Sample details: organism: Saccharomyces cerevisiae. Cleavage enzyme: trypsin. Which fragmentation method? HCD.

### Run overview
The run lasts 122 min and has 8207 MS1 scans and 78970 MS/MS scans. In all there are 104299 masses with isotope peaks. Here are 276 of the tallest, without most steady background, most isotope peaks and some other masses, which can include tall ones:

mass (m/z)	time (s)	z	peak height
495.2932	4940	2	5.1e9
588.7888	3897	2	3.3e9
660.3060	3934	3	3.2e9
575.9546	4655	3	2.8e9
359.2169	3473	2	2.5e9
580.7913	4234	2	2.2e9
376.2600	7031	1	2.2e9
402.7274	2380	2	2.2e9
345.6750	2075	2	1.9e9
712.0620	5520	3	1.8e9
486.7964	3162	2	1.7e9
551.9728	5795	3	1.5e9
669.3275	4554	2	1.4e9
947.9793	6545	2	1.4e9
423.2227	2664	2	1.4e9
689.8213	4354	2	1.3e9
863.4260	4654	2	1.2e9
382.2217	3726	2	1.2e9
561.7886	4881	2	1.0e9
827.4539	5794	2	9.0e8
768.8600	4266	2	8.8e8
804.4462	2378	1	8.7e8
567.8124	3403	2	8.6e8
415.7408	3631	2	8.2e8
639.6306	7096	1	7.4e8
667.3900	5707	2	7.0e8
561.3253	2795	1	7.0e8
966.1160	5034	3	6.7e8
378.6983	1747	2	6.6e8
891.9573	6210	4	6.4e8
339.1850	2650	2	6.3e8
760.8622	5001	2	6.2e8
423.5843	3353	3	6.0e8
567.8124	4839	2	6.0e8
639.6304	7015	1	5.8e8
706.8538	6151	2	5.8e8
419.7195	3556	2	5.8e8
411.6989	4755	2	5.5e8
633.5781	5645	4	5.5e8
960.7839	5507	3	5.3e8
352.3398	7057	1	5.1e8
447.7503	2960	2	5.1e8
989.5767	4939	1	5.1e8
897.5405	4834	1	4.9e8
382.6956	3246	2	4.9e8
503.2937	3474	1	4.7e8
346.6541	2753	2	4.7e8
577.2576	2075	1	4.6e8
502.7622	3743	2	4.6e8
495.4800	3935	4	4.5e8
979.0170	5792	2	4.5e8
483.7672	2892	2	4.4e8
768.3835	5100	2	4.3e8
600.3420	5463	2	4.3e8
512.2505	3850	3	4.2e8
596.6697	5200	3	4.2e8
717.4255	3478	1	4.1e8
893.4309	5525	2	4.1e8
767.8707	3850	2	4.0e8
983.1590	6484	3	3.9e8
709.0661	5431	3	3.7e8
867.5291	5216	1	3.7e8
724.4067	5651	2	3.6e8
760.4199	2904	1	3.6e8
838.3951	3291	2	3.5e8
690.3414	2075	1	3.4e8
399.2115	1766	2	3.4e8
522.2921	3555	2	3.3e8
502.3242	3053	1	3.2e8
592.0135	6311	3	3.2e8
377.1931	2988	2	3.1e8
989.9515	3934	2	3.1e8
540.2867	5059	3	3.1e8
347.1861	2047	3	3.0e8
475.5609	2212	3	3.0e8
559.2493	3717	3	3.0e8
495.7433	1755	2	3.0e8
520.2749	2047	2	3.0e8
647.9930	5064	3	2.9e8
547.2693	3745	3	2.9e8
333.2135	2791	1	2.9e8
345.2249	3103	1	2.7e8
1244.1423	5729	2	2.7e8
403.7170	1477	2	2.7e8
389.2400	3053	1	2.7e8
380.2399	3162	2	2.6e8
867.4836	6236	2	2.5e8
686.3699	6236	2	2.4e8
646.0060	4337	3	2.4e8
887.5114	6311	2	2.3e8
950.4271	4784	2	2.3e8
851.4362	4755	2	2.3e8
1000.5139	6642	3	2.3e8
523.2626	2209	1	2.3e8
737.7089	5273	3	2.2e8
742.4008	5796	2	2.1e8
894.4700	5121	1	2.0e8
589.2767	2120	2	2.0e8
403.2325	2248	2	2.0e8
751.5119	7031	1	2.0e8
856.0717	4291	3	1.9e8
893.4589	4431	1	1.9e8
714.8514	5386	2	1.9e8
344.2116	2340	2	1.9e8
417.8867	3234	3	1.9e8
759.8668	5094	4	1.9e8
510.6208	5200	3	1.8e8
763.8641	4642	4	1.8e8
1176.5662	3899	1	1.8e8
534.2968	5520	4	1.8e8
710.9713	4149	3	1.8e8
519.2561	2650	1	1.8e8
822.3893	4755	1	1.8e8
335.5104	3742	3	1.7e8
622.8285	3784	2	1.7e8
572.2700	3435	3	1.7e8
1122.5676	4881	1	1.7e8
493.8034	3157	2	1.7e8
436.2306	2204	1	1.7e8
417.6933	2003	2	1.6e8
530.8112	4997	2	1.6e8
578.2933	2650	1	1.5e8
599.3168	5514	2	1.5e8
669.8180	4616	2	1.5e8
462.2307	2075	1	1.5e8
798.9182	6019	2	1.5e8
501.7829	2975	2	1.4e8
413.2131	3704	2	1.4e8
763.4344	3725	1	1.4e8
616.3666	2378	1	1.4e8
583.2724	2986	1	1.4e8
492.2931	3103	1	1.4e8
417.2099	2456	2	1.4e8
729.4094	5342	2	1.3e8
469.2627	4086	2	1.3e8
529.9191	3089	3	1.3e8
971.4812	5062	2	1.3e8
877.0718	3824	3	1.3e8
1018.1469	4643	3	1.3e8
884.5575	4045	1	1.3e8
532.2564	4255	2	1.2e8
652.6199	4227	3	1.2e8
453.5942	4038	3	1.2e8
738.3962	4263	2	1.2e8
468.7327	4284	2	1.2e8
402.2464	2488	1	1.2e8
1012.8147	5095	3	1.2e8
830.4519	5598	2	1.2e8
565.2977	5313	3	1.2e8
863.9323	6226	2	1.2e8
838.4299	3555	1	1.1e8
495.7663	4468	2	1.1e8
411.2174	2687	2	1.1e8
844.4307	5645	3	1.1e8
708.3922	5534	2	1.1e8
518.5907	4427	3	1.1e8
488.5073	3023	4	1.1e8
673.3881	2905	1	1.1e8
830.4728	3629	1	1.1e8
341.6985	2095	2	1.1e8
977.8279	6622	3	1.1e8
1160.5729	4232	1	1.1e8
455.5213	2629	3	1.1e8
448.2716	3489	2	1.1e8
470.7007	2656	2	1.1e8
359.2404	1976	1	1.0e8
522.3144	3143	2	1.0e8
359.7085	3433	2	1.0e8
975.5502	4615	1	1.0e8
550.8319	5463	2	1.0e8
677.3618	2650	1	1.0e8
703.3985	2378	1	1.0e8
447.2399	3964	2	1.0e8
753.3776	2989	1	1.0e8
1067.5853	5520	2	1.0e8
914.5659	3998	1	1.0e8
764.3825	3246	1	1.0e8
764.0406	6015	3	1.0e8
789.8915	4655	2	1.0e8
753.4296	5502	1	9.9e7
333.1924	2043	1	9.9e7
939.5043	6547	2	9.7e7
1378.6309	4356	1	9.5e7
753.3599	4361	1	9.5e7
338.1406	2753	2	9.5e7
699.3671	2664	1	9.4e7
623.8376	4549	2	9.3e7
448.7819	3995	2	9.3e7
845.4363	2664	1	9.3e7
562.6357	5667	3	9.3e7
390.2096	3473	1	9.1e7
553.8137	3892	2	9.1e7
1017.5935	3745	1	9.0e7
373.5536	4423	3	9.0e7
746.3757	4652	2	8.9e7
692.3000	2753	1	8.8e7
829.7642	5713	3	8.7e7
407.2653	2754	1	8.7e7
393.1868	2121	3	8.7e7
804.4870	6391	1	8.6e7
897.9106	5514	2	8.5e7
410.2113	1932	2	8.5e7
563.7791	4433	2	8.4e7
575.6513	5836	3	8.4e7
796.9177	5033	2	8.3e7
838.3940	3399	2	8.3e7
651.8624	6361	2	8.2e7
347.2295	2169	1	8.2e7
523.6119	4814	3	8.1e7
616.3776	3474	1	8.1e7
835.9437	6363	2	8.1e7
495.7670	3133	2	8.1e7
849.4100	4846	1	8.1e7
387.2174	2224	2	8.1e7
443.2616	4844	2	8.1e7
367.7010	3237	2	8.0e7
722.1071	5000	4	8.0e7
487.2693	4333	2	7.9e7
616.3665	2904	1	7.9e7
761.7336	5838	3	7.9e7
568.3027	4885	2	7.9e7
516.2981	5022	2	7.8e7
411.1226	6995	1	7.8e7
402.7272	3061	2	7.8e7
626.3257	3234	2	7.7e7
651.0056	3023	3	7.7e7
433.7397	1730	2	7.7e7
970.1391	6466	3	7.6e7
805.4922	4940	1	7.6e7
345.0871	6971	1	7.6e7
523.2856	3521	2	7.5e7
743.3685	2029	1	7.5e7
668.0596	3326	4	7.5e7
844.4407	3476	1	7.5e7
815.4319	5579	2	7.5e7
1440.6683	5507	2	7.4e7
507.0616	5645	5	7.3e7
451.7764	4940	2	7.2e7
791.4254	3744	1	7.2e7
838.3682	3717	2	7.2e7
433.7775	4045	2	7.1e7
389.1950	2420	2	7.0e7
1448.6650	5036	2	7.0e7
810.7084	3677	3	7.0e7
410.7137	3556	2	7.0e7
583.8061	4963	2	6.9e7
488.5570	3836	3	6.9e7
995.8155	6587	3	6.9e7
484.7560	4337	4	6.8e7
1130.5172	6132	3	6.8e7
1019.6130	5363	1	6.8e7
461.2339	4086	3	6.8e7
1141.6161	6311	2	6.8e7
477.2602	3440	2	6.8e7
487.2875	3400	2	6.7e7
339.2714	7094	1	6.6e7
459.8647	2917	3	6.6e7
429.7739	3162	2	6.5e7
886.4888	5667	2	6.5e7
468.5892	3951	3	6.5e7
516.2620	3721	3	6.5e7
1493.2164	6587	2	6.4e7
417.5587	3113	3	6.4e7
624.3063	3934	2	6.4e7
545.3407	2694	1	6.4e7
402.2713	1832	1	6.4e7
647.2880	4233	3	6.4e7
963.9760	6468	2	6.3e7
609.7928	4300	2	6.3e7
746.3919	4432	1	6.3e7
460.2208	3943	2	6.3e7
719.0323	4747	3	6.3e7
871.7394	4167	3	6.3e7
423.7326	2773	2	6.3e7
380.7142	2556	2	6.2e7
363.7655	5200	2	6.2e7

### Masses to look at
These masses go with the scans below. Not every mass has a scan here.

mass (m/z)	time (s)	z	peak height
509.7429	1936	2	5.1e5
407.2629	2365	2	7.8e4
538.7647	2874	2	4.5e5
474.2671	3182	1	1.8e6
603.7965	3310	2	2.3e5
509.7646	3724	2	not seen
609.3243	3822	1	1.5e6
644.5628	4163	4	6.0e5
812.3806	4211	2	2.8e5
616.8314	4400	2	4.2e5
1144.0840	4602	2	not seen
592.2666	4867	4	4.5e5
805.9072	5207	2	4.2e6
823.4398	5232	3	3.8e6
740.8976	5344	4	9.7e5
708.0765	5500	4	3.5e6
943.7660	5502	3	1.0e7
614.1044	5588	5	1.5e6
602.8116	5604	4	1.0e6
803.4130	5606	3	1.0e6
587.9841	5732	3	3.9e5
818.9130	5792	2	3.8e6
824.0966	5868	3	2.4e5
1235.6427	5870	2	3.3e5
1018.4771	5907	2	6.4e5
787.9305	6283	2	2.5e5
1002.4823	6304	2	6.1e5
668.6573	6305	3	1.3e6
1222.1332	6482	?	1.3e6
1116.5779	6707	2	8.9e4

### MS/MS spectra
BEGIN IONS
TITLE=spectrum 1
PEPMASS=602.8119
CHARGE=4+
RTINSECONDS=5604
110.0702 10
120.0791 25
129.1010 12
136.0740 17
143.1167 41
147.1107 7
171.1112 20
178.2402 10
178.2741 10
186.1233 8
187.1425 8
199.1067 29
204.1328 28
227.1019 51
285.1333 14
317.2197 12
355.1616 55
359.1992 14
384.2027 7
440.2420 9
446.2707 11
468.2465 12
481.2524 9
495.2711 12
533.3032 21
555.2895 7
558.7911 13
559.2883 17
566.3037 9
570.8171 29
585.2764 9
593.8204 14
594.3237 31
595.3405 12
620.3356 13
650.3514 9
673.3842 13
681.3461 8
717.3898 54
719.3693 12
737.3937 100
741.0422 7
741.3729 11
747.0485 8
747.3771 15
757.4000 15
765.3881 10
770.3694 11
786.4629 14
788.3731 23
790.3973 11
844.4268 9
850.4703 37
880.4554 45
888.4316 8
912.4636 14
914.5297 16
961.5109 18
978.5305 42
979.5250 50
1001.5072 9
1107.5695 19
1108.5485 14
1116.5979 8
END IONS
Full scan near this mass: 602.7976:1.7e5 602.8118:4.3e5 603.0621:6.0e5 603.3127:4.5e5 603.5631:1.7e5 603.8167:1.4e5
Ranked matches:
1. GLETGKDSFPIFHVYPSSSLAR (0.90)
Ions assigned: Imm-H at 110.0702, Imm-F at 120.0791, Imm-Y at 136.0740, a2 at 143.1167, b2 at 171.1112, internal GK at 186.1233, internal FH at 285.1333, y7(2+) at 359.1992, internal FHV at 384.2027, y4 at 446.2707, y9-18(2+) at 481.2524, internal PIFH at 495.2711, y5 at 533.3032, y10(2+) at 558.7911, y10(2+) 13C at 559.2883, y6 at 620.3356, y7 at 717.3898, y13(2+) at 737.3937, internal PIFHVY at 757.4000, b8-18 at 770.3694, b8 at 788.3731, y8 at 880.4554, y9-18 at 961.5109, y9 at 979.5250, b21-18(2+) at 1108.5485, y10 at 1116.5979

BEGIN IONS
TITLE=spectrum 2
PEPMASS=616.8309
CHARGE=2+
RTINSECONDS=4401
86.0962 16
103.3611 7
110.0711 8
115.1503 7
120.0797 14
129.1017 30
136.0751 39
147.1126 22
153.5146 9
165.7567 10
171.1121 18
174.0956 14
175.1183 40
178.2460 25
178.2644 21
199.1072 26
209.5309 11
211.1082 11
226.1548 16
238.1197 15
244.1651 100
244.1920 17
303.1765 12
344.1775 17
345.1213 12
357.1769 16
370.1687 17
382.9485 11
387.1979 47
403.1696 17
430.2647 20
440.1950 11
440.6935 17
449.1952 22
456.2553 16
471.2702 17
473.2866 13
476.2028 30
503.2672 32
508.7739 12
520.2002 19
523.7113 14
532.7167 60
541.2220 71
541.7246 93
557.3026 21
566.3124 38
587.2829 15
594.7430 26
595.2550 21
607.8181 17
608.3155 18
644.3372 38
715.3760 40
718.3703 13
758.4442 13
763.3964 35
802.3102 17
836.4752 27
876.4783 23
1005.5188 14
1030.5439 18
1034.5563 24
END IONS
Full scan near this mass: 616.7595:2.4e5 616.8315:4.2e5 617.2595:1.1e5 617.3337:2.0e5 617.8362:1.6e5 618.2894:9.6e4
Ranked matches:
1. TPSALSM(+15.99)VSVPK (0.99)
Ions assigned: Imm-L/I at 86.0962, y1-18 at 129.1017, y1 at 147.1126, a2 at 171.1121, b2 at 199.1072, y2-18 at 226.1548, y2 at 244.1651, b4 at 357.1769, y4 at 430.2647, y10-18(2+) at 508.7739, y11(2+) at 566.3124, precursor-18(2+) at 607.8181, precursor-17(2+) at 608.3155, y7 at 763.3964, y8 at 876.4783, y10 at 1034.5563

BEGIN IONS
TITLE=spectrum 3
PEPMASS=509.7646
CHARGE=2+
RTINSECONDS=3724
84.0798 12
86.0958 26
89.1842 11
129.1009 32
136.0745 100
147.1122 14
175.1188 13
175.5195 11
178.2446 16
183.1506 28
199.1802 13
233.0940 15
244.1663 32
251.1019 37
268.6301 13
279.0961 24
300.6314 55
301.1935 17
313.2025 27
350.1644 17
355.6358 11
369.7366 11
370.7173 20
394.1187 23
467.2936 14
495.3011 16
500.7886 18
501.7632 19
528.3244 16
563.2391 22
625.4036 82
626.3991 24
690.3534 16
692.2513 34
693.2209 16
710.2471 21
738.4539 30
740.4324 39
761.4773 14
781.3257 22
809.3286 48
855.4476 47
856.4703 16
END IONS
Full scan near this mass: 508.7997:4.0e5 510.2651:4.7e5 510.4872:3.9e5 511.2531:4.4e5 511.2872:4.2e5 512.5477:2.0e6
Ranked matches:
1. YDDPVKGPK (0.98)
Ions assigned: Imm-K-17 at 84.0798, y1-18 at 129.1009, Imm-Y at 136.0745, y1 at 147.1122, y2 at 244.1663, a2 at 251.1019, b2 at 279.0961, y6(2+) at 313.2025, y7(2+) at 370.7173, b3 at 394.1187, y6 at 625.4036, y7 at 740.4324, y8 at 855.4476

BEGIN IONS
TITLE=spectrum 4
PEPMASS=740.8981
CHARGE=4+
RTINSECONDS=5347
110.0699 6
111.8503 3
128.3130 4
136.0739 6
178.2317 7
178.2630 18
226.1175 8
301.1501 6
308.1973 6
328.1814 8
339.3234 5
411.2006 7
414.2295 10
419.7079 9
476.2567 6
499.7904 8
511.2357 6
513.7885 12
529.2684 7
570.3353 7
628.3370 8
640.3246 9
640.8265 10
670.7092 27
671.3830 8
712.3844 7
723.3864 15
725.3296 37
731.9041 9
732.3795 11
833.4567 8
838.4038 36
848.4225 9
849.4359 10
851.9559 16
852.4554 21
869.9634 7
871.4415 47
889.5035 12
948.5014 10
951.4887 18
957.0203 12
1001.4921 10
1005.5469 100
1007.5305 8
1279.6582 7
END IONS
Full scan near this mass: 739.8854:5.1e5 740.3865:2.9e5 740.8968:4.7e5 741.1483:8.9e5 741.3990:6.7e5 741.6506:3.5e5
Ranked matches:
1. SHSTSPQILPPLPVGISQHLPSQQQQR (0.60)
2. none of these (0.40)
Ions assigned: Imm-H at 110.0699, internal PQ at 226.1175, internal LPP at 308.1973, b8-17(2+) at 411.2006, b8(2+) at 419.7079, b9(2+) at 476.2567, y18(3+) at 670.7092, b7 at 725.3296, b8 at 838.4038, y15(2+) at 851.9559, y15(2+) 13C at 852.4554, y7 at 871.4415, y17-17(2+) at 948.5014, b9 at 951.4887, y17(2+) at 957.0203, y18(2+) at 1005.5469

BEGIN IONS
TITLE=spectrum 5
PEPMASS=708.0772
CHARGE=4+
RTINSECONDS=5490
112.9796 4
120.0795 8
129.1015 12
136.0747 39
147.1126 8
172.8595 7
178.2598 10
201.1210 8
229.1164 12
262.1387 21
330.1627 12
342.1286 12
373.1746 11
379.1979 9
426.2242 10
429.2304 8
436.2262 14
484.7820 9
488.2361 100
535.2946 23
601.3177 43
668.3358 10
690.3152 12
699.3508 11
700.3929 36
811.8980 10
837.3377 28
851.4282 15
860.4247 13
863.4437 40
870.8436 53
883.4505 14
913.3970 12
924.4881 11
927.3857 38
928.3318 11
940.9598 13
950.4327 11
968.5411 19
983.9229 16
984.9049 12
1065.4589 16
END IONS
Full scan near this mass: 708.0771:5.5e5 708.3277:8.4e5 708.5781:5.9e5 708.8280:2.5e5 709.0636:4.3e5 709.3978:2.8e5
Ranked matches:
1. DKEFSDDLDDDDSKDIIYVLPEDK (0.90)
Ions assigned: Imm-F at 120.0795, y1-18 at 129.1015, Imm-Y at 136.0747, y1 at 147.1126, y2 at 262.1387, internal PED at 342.1286, b3 at 373.1746, y4 at 488.2361, y5 at 601.3177, y6 at 700.3929, b7 at 837.3377, y7 at 863.4437, b15(2+) at 870.8436, b16(2+) at 927.3857, b17(2+) at 983.9229, b18(2+) at 1065.4589

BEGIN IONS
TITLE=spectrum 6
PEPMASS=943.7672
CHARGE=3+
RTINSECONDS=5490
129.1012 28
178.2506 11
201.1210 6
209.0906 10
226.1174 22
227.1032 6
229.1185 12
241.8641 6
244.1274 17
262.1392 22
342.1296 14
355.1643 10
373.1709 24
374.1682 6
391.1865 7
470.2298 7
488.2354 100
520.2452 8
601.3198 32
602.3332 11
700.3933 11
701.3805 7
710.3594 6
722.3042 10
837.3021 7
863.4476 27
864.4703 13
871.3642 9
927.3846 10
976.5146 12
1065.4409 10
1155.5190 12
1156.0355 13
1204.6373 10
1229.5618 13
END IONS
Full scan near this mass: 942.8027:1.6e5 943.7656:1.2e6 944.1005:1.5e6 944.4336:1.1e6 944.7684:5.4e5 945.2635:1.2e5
The same neutral mass as scan 5, in a different charge state and at about the same time. Shared peaks include that scan's b3, b16(2+), y2, y4, y5, y6 and y7.
Ranked matches:
1. DKEFSDDLDDDDSKDIIYVLPEDK (0.99)
Ions assigned: y1-18 at 129.1012, b2-18 at 226.1174, b2-17 at 227.1032, internal DL at 229.1185, b2 at 244.1274, y2 at 262.1392, internal PED at 342.1296, b3-18 at 355.1643, b3 at 373.1709, y3 at 391.1865, y4-18 at 470.2298, y4 at 488.2354, b4 at 520.2452, y5 at 601.3198, y6 at 700.3933, y12-18(2+) at 701.3805, b6 at 722.3042, y7 at 863.4476, b16(2+) at 927.3846, b9 at 1065.4409, y20(2+) at 1155.5190, y10 at 1204.6373

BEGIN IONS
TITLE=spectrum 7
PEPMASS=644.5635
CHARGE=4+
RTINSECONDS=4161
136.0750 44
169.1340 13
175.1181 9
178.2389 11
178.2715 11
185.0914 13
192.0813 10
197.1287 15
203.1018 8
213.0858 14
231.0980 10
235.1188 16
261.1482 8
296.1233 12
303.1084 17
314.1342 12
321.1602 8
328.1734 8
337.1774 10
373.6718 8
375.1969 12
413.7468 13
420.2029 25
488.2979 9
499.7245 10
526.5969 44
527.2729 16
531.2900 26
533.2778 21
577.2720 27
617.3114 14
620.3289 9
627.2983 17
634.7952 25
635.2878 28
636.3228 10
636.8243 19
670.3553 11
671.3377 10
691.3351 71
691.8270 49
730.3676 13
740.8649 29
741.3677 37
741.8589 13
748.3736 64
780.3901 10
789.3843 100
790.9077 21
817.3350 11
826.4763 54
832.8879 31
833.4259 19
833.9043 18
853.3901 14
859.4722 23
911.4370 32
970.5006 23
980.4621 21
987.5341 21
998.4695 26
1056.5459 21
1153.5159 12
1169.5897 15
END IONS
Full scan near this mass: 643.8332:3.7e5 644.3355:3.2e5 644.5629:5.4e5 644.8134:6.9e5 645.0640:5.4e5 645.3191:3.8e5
Ranked matches:
1. HPGQISAGYSPVLDC[+71.0371]HTAHIAC[+71.0371]R (0.90)
Ions assigned: Imm-Y at 136.0750, internal PV-28 at 169.1340, y1 at 175.1181, internal SP at 185.0914, internal PV at 197.1287, b2 at 235.1188, b7-18(2+) at 337.1774, b4 at 420.2029, y13(3+) at 526.5969, b5 at 533.2778, y9(2+) at 577.2720, y10(2+) at 634.7952, y5 at 670.3553, y11(2+) at 691.3351, b8-18 at 730.3676, y12(2+) at 740.8649, y6 at 741.3677, b8 at 748.3736, y13-18(2+) at 780.3901, y13(2+) at 789.3843, y14(2+) at 832.8879, b9 at 911.4370, b10-18 at 980.4621, b10 at 998.4695, y9 at 1153.5159

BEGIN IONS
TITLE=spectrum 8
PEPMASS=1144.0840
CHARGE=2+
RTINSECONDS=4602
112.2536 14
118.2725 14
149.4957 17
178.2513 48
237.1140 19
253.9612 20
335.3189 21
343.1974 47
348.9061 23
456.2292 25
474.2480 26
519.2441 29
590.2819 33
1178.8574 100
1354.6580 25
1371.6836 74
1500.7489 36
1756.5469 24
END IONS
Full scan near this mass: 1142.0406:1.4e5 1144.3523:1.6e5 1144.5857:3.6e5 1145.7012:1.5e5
Ranked matches:
1. TLQMLTVEPSKNNQIANEEK (0.90)
Ions assigned: b3 at 343.1974, b4-18 at 456.2292, b4 at 474.2480, y4 at 519.2441, y5 at 590.2819, y12-17 at 1354.6580, y12 at 1371.6836, y13 at 1500.7489

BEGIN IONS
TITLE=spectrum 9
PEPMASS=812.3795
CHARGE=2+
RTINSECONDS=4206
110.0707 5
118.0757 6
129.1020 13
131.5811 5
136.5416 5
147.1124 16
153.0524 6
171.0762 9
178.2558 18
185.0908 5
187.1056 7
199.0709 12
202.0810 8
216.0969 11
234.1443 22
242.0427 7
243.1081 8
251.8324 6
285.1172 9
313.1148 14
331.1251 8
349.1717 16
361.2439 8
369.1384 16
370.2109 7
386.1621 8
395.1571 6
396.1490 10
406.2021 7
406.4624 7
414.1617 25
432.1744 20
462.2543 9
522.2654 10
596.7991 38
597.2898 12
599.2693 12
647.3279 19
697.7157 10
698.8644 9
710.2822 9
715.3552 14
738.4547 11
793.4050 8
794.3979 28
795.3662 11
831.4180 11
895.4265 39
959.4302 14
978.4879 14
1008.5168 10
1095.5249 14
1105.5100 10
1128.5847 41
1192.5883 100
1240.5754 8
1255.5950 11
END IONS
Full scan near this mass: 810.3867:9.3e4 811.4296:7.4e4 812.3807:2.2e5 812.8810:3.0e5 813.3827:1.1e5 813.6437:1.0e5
Ranked matches:
1. ESNTPSLTM(+15.99)NALDSK (0.99)
Ions assigned: y1-18 at 129.1020, y1 at 147.1124, internal PS at 185.0908, b2-18 at 199.0709, internal SN at 202.0810, internal NT at 216.0969, y2 at 234.1443, b3-18 at 313.1148, b3 at 331.1251, y3 at 349.1717, b4-18 at 414.1617, b4 at 432.1744, y4 at 462.2543, y11(2+) at 596.7991, y6 at 647.3279, y8-64 at 831.4180, y8 at 895.4265, b9-18 at 959.4302, y9 at 1008.5168, y10 at 1095.5249, y11-64 at 1128.5847, y11 at 1192.5883

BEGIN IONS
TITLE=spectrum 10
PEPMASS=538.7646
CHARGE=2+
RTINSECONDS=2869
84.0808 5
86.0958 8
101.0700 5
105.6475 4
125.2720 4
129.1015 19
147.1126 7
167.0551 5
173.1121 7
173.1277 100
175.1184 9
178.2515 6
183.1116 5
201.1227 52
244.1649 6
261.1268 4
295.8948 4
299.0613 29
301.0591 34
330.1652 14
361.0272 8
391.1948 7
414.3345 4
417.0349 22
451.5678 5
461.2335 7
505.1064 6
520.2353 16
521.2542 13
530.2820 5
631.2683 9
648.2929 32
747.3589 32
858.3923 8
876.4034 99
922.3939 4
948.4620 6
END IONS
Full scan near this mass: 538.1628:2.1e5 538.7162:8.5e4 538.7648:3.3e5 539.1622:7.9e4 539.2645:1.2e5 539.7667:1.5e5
Ranked matches:
1. TVEVQETDR (0.99)
Ions assigned: Imm-Q at 101.0700, a2 at 173.1277, y1 at 175.1184, b2-18 at 183.1116, b2 at 201.1227, b3 at 330.1652, y3 at 391.1948, y4 at 520.2353, y5-17 at 631.2683, y5 at 648.2929, y6 at 747.3589, y7-18 at 858.3923, y7 at 876.4034

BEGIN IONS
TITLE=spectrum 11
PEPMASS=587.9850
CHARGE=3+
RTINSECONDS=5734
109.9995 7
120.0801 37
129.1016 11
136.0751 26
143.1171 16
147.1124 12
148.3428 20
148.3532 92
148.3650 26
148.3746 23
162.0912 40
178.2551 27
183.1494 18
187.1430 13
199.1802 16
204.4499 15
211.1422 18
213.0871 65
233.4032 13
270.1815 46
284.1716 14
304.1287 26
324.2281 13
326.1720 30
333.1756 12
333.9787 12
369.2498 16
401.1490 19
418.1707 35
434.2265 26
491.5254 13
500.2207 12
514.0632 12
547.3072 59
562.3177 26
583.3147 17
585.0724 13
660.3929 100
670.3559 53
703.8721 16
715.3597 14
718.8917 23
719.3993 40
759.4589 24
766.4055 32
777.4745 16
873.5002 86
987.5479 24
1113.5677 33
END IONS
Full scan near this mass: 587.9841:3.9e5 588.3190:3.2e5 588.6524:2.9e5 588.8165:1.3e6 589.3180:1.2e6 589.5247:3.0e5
Ranked matches:
1. PDIPLITDNLSGIEHK (0.90)
Ions assigned: y1-18 at 129.1016, y1 at 147.1124, b2 at 213.0871, y2 at 284.1716, internal IPL at 324.2281, b3 at 326.1720, y5 at 583.3147, y6 at 670.3559, y13(2+) at 718.8917, y13(2+) 13C at 719.3993, y7-17 at 766.4055, y10 at 1113.5677

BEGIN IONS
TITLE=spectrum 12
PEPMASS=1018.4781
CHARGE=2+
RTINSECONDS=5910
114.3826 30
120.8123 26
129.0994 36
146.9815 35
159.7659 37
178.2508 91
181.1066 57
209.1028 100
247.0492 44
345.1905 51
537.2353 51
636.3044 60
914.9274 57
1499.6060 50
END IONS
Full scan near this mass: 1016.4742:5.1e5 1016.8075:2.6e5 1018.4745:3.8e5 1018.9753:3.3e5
Ranked matches:
1. HAPM(+15.99)ISDEIYNIVM(+15.99)ENK (0.60)
2. none of these (0.40)
Ions assigned: a2 at 181.1066, b2 at 209.1028, y4 at 537.2353, y5 at 636.3044

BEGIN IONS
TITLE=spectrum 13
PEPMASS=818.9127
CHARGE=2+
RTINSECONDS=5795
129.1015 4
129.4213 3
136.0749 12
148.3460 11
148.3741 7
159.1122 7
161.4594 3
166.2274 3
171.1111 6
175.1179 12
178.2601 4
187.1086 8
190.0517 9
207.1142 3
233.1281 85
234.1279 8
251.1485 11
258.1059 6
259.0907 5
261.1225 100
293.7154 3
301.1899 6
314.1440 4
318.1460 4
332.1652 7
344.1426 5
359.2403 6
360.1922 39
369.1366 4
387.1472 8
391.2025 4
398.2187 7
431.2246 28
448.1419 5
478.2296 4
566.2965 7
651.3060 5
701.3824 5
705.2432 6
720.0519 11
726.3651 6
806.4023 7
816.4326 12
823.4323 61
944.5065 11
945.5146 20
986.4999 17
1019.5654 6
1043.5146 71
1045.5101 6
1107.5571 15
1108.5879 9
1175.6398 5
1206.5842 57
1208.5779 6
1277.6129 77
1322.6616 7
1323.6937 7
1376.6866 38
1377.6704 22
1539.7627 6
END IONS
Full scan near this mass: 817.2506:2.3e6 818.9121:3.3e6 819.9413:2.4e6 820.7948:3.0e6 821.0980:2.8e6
Ranked matches:
1. PYVAYGYPSYSTIR (0.90)
Ions assigned: Imm-Y at 136.0749, internal VA at 171.1111, y1 at 175.1179, a2 at 233.1281, b2 at 261.1225, internal GYP at 318.1460, b3 at 360.1922, b4 at 431.2246, b6 at 651.3060, y6 at 726.3651, y7-17 at 806.4023, y7 at 823.4323, y8 at 986.4999, y9 at 1043.5146, y10 at 1206.5842, y11 at 1277.6129, y12 at 1376.6866, y13 at 1539.7627

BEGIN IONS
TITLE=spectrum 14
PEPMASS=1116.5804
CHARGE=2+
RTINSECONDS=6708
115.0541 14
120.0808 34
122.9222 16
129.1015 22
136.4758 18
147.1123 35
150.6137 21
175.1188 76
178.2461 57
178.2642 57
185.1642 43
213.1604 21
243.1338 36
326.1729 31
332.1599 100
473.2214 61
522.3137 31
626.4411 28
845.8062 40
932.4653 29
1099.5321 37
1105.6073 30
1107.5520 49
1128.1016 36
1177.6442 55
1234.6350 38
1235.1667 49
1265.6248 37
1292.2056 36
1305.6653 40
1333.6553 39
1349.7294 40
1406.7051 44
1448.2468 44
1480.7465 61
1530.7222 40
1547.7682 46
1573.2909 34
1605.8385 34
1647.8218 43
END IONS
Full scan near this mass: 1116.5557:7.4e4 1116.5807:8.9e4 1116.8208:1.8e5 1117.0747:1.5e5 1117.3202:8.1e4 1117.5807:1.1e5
Ranked matches:
1. TLEEIVQNAENAADLVAYIR (0.90)
Ions assigned: y1 at 175.1188, b3-18 at 326.1729, b4 at 473.2214, y4 at 522.3137, y10 at 1105.6073, precursor-18(2+) at 1107.5520, y11 at 1234.6350, y12 at 1305.6653, y14-17 at 1530.7222, y14 at 1547.7682

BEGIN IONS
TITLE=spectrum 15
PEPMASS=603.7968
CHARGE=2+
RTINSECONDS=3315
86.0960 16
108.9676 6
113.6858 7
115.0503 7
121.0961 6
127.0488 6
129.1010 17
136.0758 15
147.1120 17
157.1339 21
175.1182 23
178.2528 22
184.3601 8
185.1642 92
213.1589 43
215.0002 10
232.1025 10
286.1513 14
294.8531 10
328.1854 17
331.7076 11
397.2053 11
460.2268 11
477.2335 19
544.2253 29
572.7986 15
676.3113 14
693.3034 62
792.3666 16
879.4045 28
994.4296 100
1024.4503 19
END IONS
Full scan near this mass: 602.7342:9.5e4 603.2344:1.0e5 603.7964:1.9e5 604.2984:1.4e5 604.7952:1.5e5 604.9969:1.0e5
Ranked matches:
1. VLDSVTDQDSK (0.99)
Ions assigned: Imm-L/I at 86.0960, y1-18 at 129.1010, y1 at 147.1120, a2 at 185.1642, b2 at 213.1589, b3 at 328.1854, b4-18 at 397.2053, y4 at 477.2335, y6 at 693.3034, y7 at 792.3666, y8 at 879.4045, y9 at 994.4296

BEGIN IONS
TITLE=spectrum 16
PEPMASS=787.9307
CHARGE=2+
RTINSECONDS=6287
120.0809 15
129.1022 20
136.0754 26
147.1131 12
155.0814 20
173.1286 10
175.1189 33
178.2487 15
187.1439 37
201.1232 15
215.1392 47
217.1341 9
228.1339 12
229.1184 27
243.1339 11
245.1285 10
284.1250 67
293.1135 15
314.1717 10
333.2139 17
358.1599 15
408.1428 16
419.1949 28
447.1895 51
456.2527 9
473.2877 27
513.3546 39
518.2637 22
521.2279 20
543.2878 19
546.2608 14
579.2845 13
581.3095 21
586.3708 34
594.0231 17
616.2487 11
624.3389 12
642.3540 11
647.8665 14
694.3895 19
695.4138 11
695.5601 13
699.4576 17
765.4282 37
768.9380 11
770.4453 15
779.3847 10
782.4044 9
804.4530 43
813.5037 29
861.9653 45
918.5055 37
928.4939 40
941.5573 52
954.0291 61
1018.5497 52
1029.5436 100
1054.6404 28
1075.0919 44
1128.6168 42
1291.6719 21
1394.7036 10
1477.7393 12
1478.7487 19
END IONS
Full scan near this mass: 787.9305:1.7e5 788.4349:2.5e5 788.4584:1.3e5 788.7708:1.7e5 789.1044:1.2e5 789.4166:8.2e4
Ranked matches:
1. IDEYLQNIIAQVR (0.99)
Ions assigned: Imm-Y at 136.0754, y1 at 175.1189, a2 at 201.1232, b2 at 229.1184, b3 at 358.1599, internal DEY at 408.1428, y4-17 at 456.2527, y4 at 473.2877, b4 at 521.2279, y5 at 586.3708, y6 at 699.4576, y7 at 813.5037, y8 at 941.5573, y9 at 1054.6404

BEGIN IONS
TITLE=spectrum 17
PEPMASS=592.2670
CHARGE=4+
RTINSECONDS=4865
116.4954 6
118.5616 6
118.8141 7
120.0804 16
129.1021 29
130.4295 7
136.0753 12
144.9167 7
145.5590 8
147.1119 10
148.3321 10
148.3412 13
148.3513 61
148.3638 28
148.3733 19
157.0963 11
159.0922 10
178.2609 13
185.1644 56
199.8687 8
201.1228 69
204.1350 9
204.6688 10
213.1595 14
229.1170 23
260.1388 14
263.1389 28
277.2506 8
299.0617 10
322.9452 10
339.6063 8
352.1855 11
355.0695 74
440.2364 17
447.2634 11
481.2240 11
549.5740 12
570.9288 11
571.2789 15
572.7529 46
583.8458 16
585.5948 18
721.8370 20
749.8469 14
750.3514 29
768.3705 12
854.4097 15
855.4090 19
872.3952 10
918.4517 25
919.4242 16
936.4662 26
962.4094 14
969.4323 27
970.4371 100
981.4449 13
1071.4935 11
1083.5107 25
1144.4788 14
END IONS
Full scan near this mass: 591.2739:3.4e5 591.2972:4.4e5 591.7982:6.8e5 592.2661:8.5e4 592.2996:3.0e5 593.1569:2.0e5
Ranked matches:
1. GVTWYSC[+71.0371]GPTVYDASHMGHAR (0.90)
Ions assigned: a2 at 129.1021, Imm-Y at 136.0753, b2 at 157.0963, Imm-W at 159.0922, y4 at 440.2364, y13(3+) at 481.2240, y5 at 571.2789, y10(2+) at 572.7529, y14(2+) at 749.8469, y9 at 981.4449, y10 at 1144.4788

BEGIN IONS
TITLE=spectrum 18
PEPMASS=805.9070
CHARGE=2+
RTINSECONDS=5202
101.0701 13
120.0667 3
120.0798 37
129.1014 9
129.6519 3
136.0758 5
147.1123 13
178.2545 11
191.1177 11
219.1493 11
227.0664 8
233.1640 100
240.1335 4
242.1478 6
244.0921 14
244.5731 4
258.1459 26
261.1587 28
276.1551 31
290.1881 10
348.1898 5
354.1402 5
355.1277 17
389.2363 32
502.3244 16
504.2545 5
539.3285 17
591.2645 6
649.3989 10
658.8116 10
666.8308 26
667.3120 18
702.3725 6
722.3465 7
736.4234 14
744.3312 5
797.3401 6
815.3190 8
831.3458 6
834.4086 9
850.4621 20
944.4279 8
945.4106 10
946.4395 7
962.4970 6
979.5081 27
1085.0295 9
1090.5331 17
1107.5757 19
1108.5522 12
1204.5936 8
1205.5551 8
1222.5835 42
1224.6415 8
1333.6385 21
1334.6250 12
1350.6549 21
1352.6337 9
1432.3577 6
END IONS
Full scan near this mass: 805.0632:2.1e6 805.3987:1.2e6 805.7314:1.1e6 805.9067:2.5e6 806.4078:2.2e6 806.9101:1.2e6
Ranked matches:
1. FIQDQENSFLIEK (0.99)
Ions assigned: Imm-Q at 101.0701, Imm-F at 120.0798, y1-18 at 129.1014, y1 at 147.1123, a2 at 233.1640, internal IQ at 242.1478, internal QD at 244.0921, y2-18 at 258.1459, b2 at 261.1587, y2 at 276.1551, internal SFL at 348.1898, y3 at 389.2363, y4 at 502.3244, b4 at 504.2545, y5 at 649.3989, y11-18(2+) at 666.8308, y11-17(2+) at 667.3120, y6 at 736.4234, b6-17 at 744.3312, y7 at 850.4621, b8-18 at 944.4279, b8-17 at 945.4106, y8-17 at 962.4970, y8 at 979.5081, y9-17 at 1090.5331, y9 at 1107.5757, y10-18 at 1204.5936, b10-17 at 1205.5551, b10 at 1222.5835, y11-17 at 1333.6385, y11 at 1350.6549

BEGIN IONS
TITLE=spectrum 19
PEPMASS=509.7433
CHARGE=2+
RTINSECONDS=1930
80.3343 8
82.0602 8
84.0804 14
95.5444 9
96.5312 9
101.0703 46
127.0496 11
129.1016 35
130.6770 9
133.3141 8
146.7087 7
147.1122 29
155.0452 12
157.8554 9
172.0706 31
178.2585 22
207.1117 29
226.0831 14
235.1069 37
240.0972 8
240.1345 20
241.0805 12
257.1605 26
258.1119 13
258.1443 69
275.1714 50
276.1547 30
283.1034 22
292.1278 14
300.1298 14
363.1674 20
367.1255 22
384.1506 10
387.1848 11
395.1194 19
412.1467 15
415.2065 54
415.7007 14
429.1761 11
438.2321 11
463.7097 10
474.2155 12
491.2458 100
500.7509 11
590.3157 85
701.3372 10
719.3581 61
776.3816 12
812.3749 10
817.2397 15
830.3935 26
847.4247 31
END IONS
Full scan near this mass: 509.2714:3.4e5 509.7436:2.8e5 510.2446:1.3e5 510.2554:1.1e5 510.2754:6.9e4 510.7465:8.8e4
Ranked matches:
1. GNQEVSQEK (0.99)
Ions assigned: Imm-K-17 at 84.0804, Imm-Q at 101.0703, y1-18 at 129.1016, y1 at 147.1122, b2-17 at 155.0452, b2 at 172.0706, y2-18 at 258.1443, y2 at 276.1547, b3-17 at 283.1034, b3 at 300.1298, y3-17 at 387.1848, b4-17 at 412.1467, y7-18(2+) at 415.2065, y7-17(2+) at 415.7007, b4 at 429.1761, y4-17 at 474.2155, y4 at 491.2458, y5 at 590.3157, y6-18 at 701.3372, y6 at 719.3581, y7-17 at 830.3935, y7 at 847.4247

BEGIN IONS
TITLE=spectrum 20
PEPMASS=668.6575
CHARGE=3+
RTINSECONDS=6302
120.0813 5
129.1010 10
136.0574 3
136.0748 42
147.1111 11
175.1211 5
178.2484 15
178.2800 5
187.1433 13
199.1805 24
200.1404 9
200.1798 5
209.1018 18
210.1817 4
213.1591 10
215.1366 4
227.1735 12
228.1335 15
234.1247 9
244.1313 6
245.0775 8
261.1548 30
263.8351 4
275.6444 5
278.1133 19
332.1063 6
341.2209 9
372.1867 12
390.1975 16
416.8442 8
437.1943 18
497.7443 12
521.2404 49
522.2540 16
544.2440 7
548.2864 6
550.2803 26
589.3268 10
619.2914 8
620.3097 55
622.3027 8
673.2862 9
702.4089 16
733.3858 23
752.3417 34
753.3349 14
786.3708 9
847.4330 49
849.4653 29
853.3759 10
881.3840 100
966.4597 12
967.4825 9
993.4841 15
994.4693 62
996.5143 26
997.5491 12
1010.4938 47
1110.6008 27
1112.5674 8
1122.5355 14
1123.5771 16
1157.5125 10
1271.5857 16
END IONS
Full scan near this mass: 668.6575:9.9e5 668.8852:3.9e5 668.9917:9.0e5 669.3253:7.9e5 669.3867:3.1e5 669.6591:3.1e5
Ranked matches:
1. HAPMISDEIYNIVMENK (0.99)
Ions assigned: y1-18 at 129.1010, Imm-Y at 136.0748, y1 at 147.1111, internal NI-28 at 200.1404, b2 at 209.1018, internal IV at 213.1591, internal NI at 228.1335, y2-17 at 244.1313, internal DE at 245.0775, y2 at 261.1548, b5(2+) at 275.6444, internal YN at 278.1133, internal SDE at 332.1063, y3-18 at 372.1867, y3 at 390.1975, b4 at 437.1943, b9(2+) at 497.7443, y4 at 521.2404, internal PMISD at 544.2440, b5 at 550.2803, b6-18 at 619.2914, y5 at 620.3097, internal PMISDE at 673.2862, y6 at 733.3858, b7 at 752.3417, y7 at 847.4330, b8 at 881.3840, y8-17 at 993.4841, b9 at 994.4693, y8 at 1010.4938, y9 at 1123.5771, b10 at 1157.5125, b11 at 1271.5857

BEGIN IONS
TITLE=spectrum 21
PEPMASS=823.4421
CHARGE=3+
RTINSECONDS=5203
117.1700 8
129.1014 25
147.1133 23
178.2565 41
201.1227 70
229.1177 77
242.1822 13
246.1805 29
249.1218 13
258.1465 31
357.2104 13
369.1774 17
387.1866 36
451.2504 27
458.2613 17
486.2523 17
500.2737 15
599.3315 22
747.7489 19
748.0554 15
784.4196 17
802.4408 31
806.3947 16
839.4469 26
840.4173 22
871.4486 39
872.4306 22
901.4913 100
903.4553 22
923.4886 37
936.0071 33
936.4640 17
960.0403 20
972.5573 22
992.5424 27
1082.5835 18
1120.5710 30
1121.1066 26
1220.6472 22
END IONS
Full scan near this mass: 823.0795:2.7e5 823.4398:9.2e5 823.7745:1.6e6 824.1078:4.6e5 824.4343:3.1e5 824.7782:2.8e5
Ranked matches: none found

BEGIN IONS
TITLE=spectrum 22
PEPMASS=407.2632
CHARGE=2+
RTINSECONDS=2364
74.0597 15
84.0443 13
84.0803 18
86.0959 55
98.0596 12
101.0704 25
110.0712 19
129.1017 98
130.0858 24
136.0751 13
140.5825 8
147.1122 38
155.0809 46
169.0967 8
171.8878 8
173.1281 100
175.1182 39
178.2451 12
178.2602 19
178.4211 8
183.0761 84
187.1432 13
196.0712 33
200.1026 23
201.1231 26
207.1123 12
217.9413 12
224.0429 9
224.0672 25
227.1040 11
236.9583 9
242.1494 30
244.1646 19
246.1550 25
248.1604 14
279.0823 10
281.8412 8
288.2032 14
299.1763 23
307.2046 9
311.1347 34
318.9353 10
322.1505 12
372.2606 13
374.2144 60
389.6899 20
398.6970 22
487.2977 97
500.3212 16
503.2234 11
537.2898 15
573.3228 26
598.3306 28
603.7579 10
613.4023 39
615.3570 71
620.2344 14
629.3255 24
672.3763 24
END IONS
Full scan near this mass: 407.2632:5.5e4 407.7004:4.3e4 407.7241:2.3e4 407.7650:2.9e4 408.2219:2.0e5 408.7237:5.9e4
Ranked matches:
1. TVIQKPK (0.95)
Ions assigned: a1 at 74.0597, Imm-Q-17 at 84.0443, Imm-K-17 at 84.0803, Imm-L/I at 86.0959, Imm-Q at 101.0704, y1-18 at 129.1017, y1-17 at 130.0858, y1 at 147.1122, a2 at 173.1281, b2 at 201.1231, y4-17(2+) at 242.1494, y2 at 244.1646, y5(2+) at 307.2046, y3 at 372.2606, y4 at 500.3212, y5 at 613.4023

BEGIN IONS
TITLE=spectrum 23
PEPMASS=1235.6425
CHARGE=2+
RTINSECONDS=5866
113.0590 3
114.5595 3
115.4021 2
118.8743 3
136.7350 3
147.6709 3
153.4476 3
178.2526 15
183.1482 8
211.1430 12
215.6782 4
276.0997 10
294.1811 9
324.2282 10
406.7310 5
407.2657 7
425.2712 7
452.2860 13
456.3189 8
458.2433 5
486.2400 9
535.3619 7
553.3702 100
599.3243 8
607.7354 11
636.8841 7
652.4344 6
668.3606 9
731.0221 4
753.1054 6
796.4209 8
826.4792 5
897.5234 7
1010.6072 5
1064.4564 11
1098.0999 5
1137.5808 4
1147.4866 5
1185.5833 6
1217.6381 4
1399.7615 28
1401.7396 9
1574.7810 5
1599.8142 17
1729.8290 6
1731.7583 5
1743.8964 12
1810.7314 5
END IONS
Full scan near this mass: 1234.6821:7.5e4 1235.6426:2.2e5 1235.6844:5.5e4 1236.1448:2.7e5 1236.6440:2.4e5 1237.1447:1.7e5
Ranked matches:
1. C[+71.0371]TPLLQSEQPEYIAC[+71.0371]VPPVIK (0.90)
Ions assigned: internal PL-28 at 183.1482, internal PL at 211.1430, b2 at 276.0997, internal VPP at 294.1811, internal PLL at 324.2282, internal PPVI at 407.2657, internal PLLQ at 452.2860, y4 at 456.3189, a4 at 458.2433, b4 at 486.2400, y5 at 553.3702, b5 at 599.3243, y6 at 652.4344, internal PLLQSE at 668.3606, y7 at 826.4792, y8 at 897.5234, y9 at 1010.6072, y19(2+) at 1098.0999, y12 at 1399.7615, y15 at 1743.8964

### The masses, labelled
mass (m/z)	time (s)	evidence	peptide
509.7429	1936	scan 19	GNQEVSQEK
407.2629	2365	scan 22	TVIQKPK
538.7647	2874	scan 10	TVEVQETDR
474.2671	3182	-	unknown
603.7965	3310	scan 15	VLDSVTDQDSK
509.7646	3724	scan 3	YDDPVKGPK
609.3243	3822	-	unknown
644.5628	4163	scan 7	HPGQISAGYSPVLDC[+71.0371]HTAHIAC[+71.0371]R
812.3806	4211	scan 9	ESNTPSLTM(+15.99)NALDSK
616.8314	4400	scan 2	TPSALSM(+15.99)VSVPK
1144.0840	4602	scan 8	TLQMLTVEPSKNNQIANEEK
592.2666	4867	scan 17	GVTWYSC[+71.0371]GPTVYDASHMGHAR
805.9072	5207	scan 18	FIQDQENSFLIEK
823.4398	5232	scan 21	unknown
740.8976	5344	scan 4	SHSTSPQILPPLPVGISQHLPSQQQQR (uncertain)
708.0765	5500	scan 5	DKEFSDDLDDDDSKDIIYVLPEDK
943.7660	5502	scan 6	DKEFSDDLDDDDSKDIIYVLPEDK
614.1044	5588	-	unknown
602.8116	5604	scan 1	GLETGKDSFPIFHVYPSSSLAR
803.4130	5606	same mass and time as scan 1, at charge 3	GLETGKDSFPIFHVYPSSSLAR
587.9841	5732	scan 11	PDIPLITDNLSGIEHK
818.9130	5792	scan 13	PYVAYGYPSYSTIR
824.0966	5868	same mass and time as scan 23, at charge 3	C[+71.0371]TPLLQSEQPEYIAC[+71.0371]VPPVIK
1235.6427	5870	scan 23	C[+71.0371]TPLLQSEQPEYIAC[+71.0371]VPPVIK
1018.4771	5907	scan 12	HAPM(+15.99)ISDEIYNIVM(+15.99)ENK (uncertain)
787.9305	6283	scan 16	IDEYLQNIIAQVR
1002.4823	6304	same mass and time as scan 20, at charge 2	HAPMISDEIYNIVMENK
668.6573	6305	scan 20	HAPMISDEIYNIVMENK
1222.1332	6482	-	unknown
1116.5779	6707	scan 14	TLEEIVQNAENAADLVAYIR